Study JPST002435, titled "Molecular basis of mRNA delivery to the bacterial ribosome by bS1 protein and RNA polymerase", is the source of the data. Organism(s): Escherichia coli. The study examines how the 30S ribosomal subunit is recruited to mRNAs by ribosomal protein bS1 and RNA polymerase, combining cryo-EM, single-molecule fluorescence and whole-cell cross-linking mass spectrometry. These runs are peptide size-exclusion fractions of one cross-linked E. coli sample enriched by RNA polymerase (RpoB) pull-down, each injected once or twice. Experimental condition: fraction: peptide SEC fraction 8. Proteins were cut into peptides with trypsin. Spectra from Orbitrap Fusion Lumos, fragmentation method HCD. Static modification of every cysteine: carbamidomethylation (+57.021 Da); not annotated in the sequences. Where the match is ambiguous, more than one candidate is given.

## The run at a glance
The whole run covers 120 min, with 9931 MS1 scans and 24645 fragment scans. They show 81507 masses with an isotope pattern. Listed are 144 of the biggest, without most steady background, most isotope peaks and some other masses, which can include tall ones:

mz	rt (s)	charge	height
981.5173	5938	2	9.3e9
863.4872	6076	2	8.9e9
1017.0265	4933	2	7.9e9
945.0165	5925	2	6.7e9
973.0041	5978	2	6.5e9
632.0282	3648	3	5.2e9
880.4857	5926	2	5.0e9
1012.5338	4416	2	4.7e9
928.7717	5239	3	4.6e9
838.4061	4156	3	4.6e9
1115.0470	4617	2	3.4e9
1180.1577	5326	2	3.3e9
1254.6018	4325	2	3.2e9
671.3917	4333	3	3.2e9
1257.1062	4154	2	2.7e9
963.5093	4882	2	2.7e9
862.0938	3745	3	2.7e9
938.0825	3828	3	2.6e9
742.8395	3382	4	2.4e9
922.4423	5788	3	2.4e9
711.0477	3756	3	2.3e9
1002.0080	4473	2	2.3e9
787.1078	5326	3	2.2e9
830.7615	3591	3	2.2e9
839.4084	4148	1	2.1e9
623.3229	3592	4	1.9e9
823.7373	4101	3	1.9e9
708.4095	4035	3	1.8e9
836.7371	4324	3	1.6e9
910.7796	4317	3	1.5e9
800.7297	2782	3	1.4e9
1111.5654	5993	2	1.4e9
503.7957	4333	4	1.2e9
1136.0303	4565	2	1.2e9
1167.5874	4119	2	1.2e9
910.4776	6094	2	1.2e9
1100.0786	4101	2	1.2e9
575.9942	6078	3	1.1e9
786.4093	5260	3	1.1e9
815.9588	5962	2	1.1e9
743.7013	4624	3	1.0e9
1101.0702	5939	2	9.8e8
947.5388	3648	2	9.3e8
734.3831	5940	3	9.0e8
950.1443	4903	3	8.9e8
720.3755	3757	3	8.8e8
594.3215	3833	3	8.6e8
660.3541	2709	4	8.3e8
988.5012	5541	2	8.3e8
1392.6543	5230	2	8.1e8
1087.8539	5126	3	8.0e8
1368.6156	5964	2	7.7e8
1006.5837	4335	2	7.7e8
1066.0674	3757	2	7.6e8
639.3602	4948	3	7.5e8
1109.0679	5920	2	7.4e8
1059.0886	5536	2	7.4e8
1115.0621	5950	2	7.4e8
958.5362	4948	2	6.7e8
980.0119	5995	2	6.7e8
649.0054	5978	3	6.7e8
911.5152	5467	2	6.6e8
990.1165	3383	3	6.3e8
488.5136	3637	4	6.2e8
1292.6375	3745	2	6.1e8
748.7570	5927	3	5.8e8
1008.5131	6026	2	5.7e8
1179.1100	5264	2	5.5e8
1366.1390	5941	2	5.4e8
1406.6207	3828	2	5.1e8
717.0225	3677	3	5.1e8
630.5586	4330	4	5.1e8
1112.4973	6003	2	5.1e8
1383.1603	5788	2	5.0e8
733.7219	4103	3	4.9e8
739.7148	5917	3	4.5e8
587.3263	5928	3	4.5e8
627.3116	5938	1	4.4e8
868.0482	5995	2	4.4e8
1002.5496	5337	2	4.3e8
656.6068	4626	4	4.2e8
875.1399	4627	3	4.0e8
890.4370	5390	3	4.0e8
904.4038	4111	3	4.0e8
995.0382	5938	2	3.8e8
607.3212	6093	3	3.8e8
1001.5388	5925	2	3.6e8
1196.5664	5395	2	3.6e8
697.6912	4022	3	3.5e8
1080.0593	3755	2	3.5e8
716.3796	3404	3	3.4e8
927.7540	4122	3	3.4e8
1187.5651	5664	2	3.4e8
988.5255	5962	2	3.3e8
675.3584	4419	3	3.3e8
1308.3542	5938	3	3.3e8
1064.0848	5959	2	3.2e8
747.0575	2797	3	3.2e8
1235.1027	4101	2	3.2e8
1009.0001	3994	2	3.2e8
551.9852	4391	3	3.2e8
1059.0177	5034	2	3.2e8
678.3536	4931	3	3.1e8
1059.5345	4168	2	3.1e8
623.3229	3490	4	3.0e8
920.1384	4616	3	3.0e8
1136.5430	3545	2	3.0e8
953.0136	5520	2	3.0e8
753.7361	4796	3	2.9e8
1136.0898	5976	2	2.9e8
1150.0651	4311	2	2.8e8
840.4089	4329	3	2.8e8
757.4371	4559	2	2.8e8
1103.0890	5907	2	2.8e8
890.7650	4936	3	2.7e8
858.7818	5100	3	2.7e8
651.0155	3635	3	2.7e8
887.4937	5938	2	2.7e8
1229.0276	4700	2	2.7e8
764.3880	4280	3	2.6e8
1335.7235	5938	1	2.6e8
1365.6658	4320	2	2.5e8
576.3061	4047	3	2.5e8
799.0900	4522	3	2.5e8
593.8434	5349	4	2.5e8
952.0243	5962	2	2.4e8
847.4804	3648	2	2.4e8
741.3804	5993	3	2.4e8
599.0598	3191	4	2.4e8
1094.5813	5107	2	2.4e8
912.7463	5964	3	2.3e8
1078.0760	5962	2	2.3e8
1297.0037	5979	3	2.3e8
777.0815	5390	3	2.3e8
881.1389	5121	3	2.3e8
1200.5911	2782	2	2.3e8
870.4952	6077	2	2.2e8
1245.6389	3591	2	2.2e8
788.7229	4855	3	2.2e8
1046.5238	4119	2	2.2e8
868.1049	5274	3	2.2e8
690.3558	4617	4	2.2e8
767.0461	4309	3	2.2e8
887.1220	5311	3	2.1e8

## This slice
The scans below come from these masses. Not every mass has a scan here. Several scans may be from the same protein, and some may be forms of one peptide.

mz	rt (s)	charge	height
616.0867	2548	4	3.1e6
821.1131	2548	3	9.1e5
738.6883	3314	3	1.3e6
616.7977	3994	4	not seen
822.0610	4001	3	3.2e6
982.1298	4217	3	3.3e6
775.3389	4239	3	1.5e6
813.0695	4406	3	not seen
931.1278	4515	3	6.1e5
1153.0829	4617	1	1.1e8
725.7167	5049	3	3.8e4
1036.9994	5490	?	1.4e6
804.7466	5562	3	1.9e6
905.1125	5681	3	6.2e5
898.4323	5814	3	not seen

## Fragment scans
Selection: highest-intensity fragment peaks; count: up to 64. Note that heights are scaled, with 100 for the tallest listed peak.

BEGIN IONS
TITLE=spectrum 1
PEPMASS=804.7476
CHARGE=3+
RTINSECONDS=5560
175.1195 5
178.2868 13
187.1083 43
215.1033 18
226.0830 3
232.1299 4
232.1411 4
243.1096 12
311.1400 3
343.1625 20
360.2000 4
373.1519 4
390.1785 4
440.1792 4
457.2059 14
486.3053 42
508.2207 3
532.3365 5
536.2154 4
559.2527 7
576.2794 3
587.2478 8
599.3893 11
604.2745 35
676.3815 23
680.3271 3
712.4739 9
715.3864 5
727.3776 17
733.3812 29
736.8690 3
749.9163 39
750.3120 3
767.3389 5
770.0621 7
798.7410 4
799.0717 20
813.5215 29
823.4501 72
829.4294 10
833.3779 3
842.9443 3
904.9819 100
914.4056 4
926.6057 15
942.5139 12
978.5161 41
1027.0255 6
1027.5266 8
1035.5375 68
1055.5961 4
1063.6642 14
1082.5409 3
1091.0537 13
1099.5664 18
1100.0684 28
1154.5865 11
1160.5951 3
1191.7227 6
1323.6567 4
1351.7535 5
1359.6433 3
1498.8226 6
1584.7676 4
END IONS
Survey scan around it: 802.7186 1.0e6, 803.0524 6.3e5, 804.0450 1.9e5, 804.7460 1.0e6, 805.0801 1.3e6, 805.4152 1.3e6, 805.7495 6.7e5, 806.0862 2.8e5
Proposed peptides:
1. DVQNFYFFCQHITLIPTLR (confidence 99%)
Labelled peaks:
  904.9819 y14^2
  823.4501 y13^2
  1035.5375 y16^2
  187.1083 a2
  486.3053 y4
  978.5161 y15^2
  749.9163 y12^2
  604.2745 b5
  813.5215 y7
  733.3812 y17^3
  1100.0684 y17^2 isotope
  676.3815 y11^2
  343.1625 b3
  799.0717 parent-NH3^3
  215.1033 b2
  1099.5664 y17^2
  926.6057 y8
  1063.6642 y9
  457.2059 b4
  1091.0537 y17-NH3^2
  243.1096 int QN
  599.3893 y5
  712.4739 y6
  1027.5266 y16-NH3^2 isotope
  587.2478 b5-NH3
  1191.7227 y10
  1498.8226 y12
  1027.0255 y16-NH3^2
  1351.7535 y11
  767.3389 b6
  175.1195 y1
  532.3365 y9^2
  440.1792 b4-NH3
  798.7410 parent-H2O^3
  914.4056 b7
  390.1785 int QNF
  576.2794 a5
  750.3120 b6-NH3
  311.1400 int FY
Likely also present: EISLSEAPNFAEAIINNQIQGR, charge 3, m/z 805.42; its peaks: y2 232.1411, y3 360.2000, y6 715.3864, y7 829.4294, y8 942.5139, y9 1055.5961, b13 1359.6433

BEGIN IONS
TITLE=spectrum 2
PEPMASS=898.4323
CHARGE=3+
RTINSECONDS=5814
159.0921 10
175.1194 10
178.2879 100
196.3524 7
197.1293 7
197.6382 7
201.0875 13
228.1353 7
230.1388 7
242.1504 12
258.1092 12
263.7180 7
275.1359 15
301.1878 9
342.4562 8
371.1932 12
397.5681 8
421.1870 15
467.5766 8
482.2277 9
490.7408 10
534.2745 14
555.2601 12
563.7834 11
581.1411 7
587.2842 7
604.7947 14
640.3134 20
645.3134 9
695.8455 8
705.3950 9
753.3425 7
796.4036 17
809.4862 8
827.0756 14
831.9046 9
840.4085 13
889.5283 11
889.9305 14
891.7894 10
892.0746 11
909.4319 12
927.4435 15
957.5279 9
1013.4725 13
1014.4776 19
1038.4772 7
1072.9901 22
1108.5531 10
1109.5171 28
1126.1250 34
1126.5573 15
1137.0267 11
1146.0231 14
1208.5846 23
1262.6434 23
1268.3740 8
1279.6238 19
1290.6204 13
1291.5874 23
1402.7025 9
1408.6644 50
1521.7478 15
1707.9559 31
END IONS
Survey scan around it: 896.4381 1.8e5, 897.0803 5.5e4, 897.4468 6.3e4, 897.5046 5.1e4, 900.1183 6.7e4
Proposed peptides:
1. LALHEFTENAYLNYSMYVIMDR (confidence 90%)
Labelled peaks:
  1291.5874 y10
  1014.4776 y8
  796.4036 y6
  1126.5573 b10
  421.1870 y3
  927.4435 y7
  534.2745 y4
  840.4085 b14^2
  909.4319 y7-H2O
  563.7834 b10^2
  175.1194 y1
  1108.5531 b10-H2O
  1402.7025 b12
  645.3134 b11^2

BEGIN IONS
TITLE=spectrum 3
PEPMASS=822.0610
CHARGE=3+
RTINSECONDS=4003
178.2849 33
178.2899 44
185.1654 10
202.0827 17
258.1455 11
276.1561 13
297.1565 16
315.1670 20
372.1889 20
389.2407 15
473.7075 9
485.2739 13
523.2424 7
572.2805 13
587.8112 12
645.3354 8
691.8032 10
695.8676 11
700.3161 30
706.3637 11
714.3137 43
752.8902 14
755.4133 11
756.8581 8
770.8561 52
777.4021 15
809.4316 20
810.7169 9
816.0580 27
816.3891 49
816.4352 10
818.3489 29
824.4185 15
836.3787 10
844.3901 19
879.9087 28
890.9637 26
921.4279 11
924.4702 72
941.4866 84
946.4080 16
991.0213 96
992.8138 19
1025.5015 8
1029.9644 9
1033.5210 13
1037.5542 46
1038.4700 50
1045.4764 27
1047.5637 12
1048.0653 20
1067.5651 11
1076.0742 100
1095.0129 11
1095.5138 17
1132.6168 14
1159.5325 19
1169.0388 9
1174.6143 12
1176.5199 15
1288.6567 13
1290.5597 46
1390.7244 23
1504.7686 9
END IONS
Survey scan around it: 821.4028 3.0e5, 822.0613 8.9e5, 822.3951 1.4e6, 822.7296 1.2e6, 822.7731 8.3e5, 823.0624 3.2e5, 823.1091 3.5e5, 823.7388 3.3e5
Proposed peptides:
1. SNRVDMDQVMNHLFATTDLEK (confidence 99%)
Labelled peaks:
  924.4702 y8
  770.8561 b13^2
  1038.4700 b18^2
  816.3891 parent-NH3^3
  1037.5542 y9
  1290.5597 b11
  714.3137 b12^2
  818.3489 b7
  879.9087 b15^2
  1045.4764 b9
  816.0580 parent-H2O^3
  1159.5325 b20^2
  844.3901 b14^2
  1095.5138 b19^2 isotope
  202.0827 b2
  946.4080 b8
  389.2407 y3
  1176.5199 b10
  777.4021 y7
  276.1561 y2
  572.2805 b5
  1288.6567 y11
  1174.6143 y10
  587.8112 y10^2
  921.4279 b16-H2O^2
  706.3637 y6
  258.1455 y2-H2O
  1095.0129 b19^2
  473.7075 b8^2
  1029.9644 b18-NH3^2
  523.2424 b9^2

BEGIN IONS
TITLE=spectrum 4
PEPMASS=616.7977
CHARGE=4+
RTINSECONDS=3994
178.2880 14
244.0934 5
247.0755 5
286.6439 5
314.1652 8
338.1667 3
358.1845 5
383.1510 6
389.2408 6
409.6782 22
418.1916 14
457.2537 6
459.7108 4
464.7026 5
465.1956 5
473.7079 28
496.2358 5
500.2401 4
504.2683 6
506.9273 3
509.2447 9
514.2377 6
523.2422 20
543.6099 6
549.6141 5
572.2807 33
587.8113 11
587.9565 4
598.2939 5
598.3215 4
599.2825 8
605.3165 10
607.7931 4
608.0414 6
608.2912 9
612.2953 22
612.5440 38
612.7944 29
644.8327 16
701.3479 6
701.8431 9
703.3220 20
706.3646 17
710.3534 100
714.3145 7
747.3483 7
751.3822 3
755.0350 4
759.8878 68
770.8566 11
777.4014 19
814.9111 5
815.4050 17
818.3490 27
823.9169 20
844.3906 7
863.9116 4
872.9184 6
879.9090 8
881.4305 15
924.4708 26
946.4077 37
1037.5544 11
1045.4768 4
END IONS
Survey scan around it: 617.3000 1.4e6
Same neutral mass as scan 3, at another charge and at about the same time. Shared peaks include scan 3's b14^2, b15^2, y3, y6, y7, y8, y9 and y10^2.
Proposed peptides:
1. SNRVDMDQVMNHLFATTDLEK (confidence 99%)
Labelled peaks:
  710.3534 y12^2
  759.8878 y13^2
  612.5440 parent-NH3^4
  946.4077 b8
  572.2807 b5
  612.7944 parent-NH3^4 isotope
  473.7079 b8^2
  818.3490 b7
  924.4708 y8
  612.2953 parent-H2O^4
  409.6782 b7^2
  823.9169 y14^2
  703.3220 b6
  523.2422 b9^2
  777.4014 y7
  815.4050 y14-NH3^2
  706.3646 y6
  644.8327 y11^2
  881.4305 y15^2
  1037.5544 y9
  770.8566 b13^2
  587.8113 y10^2
  605.3165 y5
  701.8431 y12-NH3^2
  879.9090 b15^2
  844.3906 b14^2
  714.3145 b12^2
  389.2408 y3
  872.9184 y15-NH3^2
  701.3479 y12-H2O^2
  504.2683 y4
  383.1510 int MNH
  457.2537 b4
  514.2377 b13^3
  496.2358 int MNHL
  549.6141 y14^3
  358.1845 b3
  464.7026 b8-H2O^2
  286.6439 b5^2
  247.0755 int DM
  244.0934 int DQ
  814.9111 y14-H2O^2
  465.1956 b8-NH3^2
  755.0350 y19^3
  587.9565 y15^3
  1045.4768 b9
  506.9273 y13^3

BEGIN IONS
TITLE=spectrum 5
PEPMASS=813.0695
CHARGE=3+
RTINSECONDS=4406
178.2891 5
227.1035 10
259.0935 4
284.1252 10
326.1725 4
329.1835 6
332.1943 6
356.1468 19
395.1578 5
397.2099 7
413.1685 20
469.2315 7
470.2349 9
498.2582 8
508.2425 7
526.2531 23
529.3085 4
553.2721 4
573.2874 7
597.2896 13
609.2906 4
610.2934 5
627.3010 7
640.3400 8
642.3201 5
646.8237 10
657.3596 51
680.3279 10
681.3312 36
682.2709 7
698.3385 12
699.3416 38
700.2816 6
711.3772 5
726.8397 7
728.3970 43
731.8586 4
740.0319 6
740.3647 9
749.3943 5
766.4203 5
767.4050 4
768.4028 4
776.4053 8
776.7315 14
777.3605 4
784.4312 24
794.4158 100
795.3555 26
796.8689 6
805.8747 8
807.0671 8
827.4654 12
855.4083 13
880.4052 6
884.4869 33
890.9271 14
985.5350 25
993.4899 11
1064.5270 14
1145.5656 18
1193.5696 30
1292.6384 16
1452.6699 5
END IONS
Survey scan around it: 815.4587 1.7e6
Proposed peptides:
1. MSYFHTLLAEVCTGVAPEVNAK (confidence 99%)
Labelled peaks:
  657.3596 y6
  728.3970 y7
  884.4869 y9
  1193.5696 b10
  985.5350 y10
  1145.5656 y11
  1292.6384 b11
  1064.5270 b9
  890.9271 b16^2
  855.4083 b15^2
  597.2896 b10^2
  827.4654 y8
  993.4899 b8
  227.1035 int PE
  646.8237 b11^2
  807.0671 parent-H2O^3
  805.8747 b14^2
  397.2099 int VAPE
  573.2874 y11^2
  726.8397 b12^2
  332.1943 y3
  329.1835 y6^2
  880.4052 b7
  796.8689 b14-H2O^2
  1452.6699 b12
  777.3605 b13^2
  326.1725 int PEV

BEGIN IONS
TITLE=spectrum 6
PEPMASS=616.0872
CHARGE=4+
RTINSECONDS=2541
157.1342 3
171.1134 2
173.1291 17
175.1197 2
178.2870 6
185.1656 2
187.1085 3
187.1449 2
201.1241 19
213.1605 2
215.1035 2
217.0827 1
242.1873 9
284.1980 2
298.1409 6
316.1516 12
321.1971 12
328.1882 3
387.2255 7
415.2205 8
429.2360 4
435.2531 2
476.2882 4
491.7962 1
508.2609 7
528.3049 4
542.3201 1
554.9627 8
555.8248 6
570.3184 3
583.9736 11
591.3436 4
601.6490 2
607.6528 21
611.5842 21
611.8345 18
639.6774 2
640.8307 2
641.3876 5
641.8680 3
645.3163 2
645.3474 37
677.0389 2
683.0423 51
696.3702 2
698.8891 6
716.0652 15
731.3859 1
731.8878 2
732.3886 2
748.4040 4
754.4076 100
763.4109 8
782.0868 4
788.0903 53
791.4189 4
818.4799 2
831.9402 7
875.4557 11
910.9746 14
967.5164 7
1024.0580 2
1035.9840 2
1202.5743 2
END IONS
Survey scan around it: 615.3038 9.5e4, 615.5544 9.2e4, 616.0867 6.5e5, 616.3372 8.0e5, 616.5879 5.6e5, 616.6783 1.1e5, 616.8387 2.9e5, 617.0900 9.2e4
Proposed peptides:
1. VTDVLLASHENTAQIIDARPAAR (confidence 99%)
Labelled peaks:
  754.4076 y21^3
  788.0903 y22^3
  683.0423 y19^3
  645.3474 y18^3
  607.6528 y17^3
  611.5842 parent-H2O^4
  201.1241 b2
  611.8345 parent-NH3^4
  173.1291 a2
  716.0652 y20^3
  910.9746 b17^2
  316.1516 b3
  321.1971 y6^2
  875.4557 y16^2
  583.9736 y16^3
  554.9627 y15^3
  763.4109 y14^2
  415.2205 b4
  831.9402 y15^2
  967.5164 y18^2
  387.2255 a4
  698.8891 y13^2
  555.8248 y10^2
  298.1409 b3-H2O
  641.3876 b6
  591.3436 y11^2
  528.3049 b5
  429.2360 int TDVL
  328.1882 int DVL
  641.8680 y12^2
  187.1085 int DV-CO
  640.8307 b12^2
  215.1035 int DV
  213.1605 int VL
  175.1197 y1
  1024.0580 y19^2
  435.2531 y8^2
  185.1656 int VL-CO
  491.7962 y9^2
  217.0827 int TD

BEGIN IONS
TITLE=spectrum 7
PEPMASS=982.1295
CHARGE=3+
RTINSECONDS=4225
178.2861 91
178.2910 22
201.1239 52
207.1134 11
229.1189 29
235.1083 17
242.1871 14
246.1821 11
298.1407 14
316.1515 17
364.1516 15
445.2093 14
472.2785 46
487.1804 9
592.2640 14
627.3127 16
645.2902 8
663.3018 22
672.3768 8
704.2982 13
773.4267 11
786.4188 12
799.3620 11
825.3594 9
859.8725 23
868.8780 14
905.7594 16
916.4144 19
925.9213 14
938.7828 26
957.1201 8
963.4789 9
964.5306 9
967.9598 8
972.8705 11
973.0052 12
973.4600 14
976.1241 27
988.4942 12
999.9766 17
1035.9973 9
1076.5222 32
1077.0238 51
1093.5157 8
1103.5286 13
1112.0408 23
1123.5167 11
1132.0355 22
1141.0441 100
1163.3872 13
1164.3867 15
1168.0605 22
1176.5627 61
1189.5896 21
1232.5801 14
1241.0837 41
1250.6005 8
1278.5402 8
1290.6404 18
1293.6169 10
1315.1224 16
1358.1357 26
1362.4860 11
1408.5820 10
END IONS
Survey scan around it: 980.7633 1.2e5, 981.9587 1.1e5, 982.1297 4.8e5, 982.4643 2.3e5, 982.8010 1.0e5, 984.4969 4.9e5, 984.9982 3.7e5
Proposed peptides: no reliable match

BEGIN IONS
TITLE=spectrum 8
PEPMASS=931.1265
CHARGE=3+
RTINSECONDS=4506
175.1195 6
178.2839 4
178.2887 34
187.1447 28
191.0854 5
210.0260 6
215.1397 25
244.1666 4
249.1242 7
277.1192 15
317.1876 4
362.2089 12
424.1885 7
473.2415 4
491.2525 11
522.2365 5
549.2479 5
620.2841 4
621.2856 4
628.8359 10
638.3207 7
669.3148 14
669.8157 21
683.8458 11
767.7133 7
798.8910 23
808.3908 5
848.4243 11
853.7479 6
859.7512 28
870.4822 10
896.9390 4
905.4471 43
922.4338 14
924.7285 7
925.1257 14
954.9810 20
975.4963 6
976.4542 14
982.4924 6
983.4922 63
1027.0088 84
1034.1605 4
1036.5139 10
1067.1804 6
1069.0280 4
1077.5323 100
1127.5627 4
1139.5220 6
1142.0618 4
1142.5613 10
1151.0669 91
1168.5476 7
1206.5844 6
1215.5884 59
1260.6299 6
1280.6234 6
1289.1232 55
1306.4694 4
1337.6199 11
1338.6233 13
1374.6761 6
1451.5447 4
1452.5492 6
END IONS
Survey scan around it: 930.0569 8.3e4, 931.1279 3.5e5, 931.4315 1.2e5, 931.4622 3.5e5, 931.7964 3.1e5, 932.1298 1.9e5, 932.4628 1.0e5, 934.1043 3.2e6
Proposed peptides:
1. TLFEFTSGVNVTESPIIYRDESMR (confidence 99%)
Labelled peaks:
  1077.5323 y19^2
  1151.0669 y20^2
  1027.0088 y18^2
  983.4922 y17^2
  1215.5884 y21^2
  1289.1232 y22^2
  905.4471 y15^2
  187.1447 a2
  859.7512 y22^3
  215.1397 b2
  798.8910 y13^2
  954.9810 y16^2
  277.1192 int FE
  925.1257 parent-H2O^3
  362.2089 b3
  491.2525 b4
  848.4243 y14^2
  683.8458 y11^2
  1142.5613 y20-NH3^2
  424.1885 int FEF
  249.1242 int FT
  638.3207 b5
  175.1195 y1
  1206.5844 y21-H2O^2
  982.4924 b9
  808.3908 b7-H2O
  522.2365 y4
  1142.0618 y20-H2O^2
  1069.0280 y19-NH3^2
  473.2415 b4-H2O
  896.9390 y15-NH3^2

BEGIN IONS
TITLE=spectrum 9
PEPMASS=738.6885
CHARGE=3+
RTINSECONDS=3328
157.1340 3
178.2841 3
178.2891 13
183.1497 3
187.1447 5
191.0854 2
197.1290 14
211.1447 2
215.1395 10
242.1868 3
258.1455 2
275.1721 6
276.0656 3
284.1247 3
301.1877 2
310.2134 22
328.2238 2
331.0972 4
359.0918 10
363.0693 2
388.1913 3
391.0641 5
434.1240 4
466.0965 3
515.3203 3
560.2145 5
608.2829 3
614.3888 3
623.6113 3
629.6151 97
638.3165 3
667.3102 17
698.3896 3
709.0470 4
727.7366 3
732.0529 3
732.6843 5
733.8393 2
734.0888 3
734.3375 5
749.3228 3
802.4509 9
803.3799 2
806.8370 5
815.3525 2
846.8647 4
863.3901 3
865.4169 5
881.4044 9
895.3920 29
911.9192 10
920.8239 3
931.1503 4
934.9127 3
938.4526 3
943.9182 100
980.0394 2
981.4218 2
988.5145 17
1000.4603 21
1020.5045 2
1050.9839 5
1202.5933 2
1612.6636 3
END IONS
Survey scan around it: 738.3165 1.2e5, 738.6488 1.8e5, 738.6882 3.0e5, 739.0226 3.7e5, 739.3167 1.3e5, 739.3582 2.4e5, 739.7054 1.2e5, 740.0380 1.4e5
Proposed peptides:
1. LTLPPGATVDHMLM[+15.9949]ESDDQK (confidence 85%)
2. another sequence or form (confidence 15%)
Labelled peaks:
  943.9182 y17^2
  629.6151 y17^3
  895.3920 y16^2
  310.2134 b3-H2O
  1000.4603 y18^2
  667.3102 y18^3
  197.1290 b2-H2O
  215.1395 b2
  911.9192 y17-CH4SO^2
  275.1721 y2
  187.1447 a2
  732.6843 parent-H2O^3
  1050.9839 y19^2
  846.8647 y15^2
  863.3901 y16-CH4SO^2
  183.1497 int LP-CO
  934.9127 y17-H2O^2
  981.4218 y8
  258.1455 y2-NH3
  211.1447 int LP
  328.2238 b3

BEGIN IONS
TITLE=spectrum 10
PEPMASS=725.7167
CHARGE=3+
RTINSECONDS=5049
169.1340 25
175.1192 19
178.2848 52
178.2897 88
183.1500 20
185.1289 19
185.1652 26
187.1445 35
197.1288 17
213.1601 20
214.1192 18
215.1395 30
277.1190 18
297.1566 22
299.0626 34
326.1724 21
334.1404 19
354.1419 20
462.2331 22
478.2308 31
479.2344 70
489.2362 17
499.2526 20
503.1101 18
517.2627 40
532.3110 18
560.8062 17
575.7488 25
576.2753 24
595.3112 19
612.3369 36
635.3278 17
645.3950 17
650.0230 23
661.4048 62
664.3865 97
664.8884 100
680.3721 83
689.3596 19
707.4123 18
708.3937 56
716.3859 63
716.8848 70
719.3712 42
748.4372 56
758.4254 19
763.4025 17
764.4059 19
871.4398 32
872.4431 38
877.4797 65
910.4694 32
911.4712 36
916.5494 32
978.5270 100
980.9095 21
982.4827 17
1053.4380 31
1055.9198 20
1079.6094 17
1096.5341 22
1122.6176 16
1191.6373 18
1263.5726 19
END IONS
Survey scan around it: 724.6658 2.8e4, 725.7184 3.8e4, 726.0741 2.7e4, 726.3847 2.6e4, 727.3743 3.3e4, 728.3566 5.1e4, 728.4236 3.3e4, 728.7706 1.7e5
Proposed peptides:
1. TLFEFTSGVNVTESPIIYR with an M+2 precursor (confidence 90%)
Labelled peaks:
  978.5270 y8
  877.4797 y7
  661.4048 y5
  748.4372 y6
  719.3712 parent-NH3^3
  187.1445 a2
  215.1395 b2
  1096.5341 b10
  175.1192 y1
  1191.6373 y10
  197.1288 b2-H2O
  982.4827 b9

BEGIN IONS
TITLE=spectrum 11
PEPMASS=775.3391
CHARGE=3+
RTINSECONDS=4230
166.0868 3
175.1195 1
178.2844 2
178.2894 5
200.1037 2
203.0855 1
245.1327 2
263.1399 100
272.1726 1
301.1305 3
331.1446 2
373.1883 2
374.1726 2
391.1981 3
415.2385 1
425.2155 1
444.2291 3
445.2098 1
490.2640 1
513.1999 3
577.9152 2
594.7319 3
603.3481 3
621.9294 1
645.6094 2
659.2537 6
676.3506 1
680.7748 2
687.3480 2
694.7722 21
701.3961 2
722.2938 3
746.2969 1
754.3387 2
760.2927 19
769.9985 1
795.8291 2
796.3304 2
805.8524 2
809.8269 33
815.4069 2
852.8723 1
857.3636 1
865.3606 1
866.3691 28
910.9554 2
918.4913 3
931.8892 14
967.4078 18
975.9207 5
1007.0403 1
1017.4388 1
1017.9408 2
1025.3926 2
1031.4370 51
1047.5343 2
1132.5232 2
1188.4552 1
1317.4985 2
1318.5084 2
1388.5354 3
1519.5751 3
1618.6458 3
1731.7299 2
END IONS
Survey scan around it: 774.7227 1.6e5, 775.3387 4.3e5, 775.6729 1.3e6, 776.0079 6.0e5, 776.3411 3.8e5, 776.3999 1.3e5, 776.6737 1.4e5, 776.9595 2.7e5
Proposed peptides:
1. YHPHGDSACYEAMVLMAQPF (confidence 99%)
Labelled peaks:
  263.1399 y2
  1031.4370 b18^2
  809.8269 b14^2
  866.3691 b15^2
  694.7722 b12^2
  760.2927 b13^2
  967.4078 b17^2
  931.8892 b16^2
  659.2537 b11^2
  1388.5354 b12
  1618.6458 b14
  301.1305 b2
  166.0868 y1
  513.1999 b9^2
  391.1981 y3
  594.7319 b10^2
  444.2291 y4-H2O
  1519.5751 b13
  331.1446 int MAQ
  373.1883 y3-H2O
  1318.5084 b11 isotope
  1731.7299 b15
  245.1327 int LM
  1025.3926 b9
  1317.4985 b11
  200.1037 int AQ
  374.1726 y3-NH3
  203.0855 int AM
  445.2098 y4-NH3
  415.2385 int AMVL
  865.3606 b8
  1188.4552 b10
  857.3636 b15-H2O^2

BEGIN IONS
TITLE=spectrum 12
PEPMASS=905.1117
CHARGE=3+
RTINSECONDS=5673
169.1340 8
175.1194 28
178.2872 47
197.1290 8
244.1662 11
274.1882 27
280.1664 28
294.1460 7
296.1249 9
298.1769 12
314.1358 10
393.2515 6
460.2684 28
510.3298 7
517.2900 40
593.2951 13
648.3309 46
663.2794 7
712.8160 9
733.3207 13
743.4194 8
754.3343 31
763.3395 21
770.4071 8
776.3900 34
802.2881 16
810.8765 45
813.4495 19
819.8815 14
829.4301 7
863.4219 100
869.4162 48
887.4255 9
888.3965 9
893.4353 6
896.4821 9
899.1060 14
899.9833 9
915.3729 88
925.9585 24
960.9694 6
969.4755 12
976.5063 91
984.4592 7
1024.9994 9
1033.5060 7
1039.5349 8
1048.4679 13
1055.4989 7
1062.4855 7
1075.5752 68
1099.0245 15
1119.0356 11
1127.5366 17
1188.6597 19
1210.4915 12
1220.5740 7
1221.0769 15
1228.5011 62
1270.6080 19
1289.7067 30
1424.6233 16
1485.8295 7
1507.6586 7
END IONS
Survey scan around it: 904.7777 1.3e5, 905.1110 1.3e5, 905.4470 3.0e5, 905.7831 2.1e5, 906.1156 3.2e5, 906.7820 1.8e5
Proposed peptides:
1. AMSEHDMLPSEPVTIVLSQMGWVR (confidence 99%)
Labelled peaks:
  863.4219 y7
  976.5063 y8
  915.3729 b8
  1075.5752 y9
  1228.5011 b11
  869.4162 b16^2
  648.3309 y5
  810.8765 b15-H2O^2
  517.2900 y4
  776.3900 y6
  754.3343 b14-H2O^2
  1289.7067 y11
  460.2684 y3
  280.1664 int LPS-H2O
  175.1194 y1
  274.1882 y2
  925.9585 b17^2
  763.3395 b14^2
  1188.6597 y10
  1127.5366 b21^2
  802.2881 b7
  1424.6233 b13
  1099.0245 b20^2
  1221.0769 b22^2 isotope
  819.8815 b15^2
  899.1060 parent-H2O^3
  969.4755 b18^2
  298.1769 int LPS
  1210.4915 b11-H2O
  314.1358 int PSE
  296.1249 int PSE-H2O
  712.8160 b13^2
  1024.9994 b19-NH3^2
  899.9833 y16^2
  743.4194 y13^2
  169.1340 int PV-CO
  197.1290 int PV
  1220.5740 b22^2
  1507.6586 b14-H2O
  663.2794 b12^2
  1485.8295 y13
  510.3298 int PVTIV
  1033.5060 b19^2

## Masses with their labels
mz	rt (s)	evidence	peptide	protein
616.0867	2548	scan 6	VTDVLLASHENTAQIIDARPAAR	sseA
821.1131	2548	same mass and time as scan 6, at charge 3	VTDVLLASHENTAQIIDARPAAR	sseA
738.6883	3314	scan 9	LTLPPGATVDHMLM[+15.9949]ESDDQK	parC
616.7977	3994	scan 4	SNRVDMDQVMNHLFATTDLEK	parC
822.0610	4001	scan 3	SNRVDMDQVMNHLFATTDLEK	parC
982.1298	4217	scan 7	unknown	-
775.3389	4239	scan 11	YHPHGDSACYEAMVLMAQPF	parC
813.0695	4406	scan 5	MSYFHTLLAEVCTGVAPEVNAK	Exonuclease (Q8X5G3)
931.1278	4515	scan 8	TLFEFTSGVNVTESPIIYRDESMR	Exonuclease (Q8X5G3)
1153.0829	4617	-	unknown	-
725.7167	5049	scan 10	TLFEFTSGVNVTESPIIYR with an M+2 precursor	Exonuclease (Q8X5G3)
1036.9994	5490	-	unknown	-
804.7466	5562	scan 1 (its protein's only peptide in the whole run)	DVQNFYFFCQHITLIPTLR	hypD (rests on one peptide)
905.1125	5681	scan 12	AMSEHDMLPSEPVTIVLSQMGWVR	parC
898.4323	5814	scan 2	LALHEFTENAYLNYSMYVIMDR	parC

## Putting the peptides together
- Scans 2, 3, 4, 9, 11 and 12: 5 peptides of DNA topoisomerase 4 subunit A (parC, P0AFI3). These scans cover residues 8-29, 74-93, 303-323, 488-511 and 574-593 of its 752 residues.
- Scans 5, 8 and 10: 3 peptides of Exonuclease (ECs_0809, Q8X5G3). These scans cover residues 55-76 and 90-113 of its 226 residues.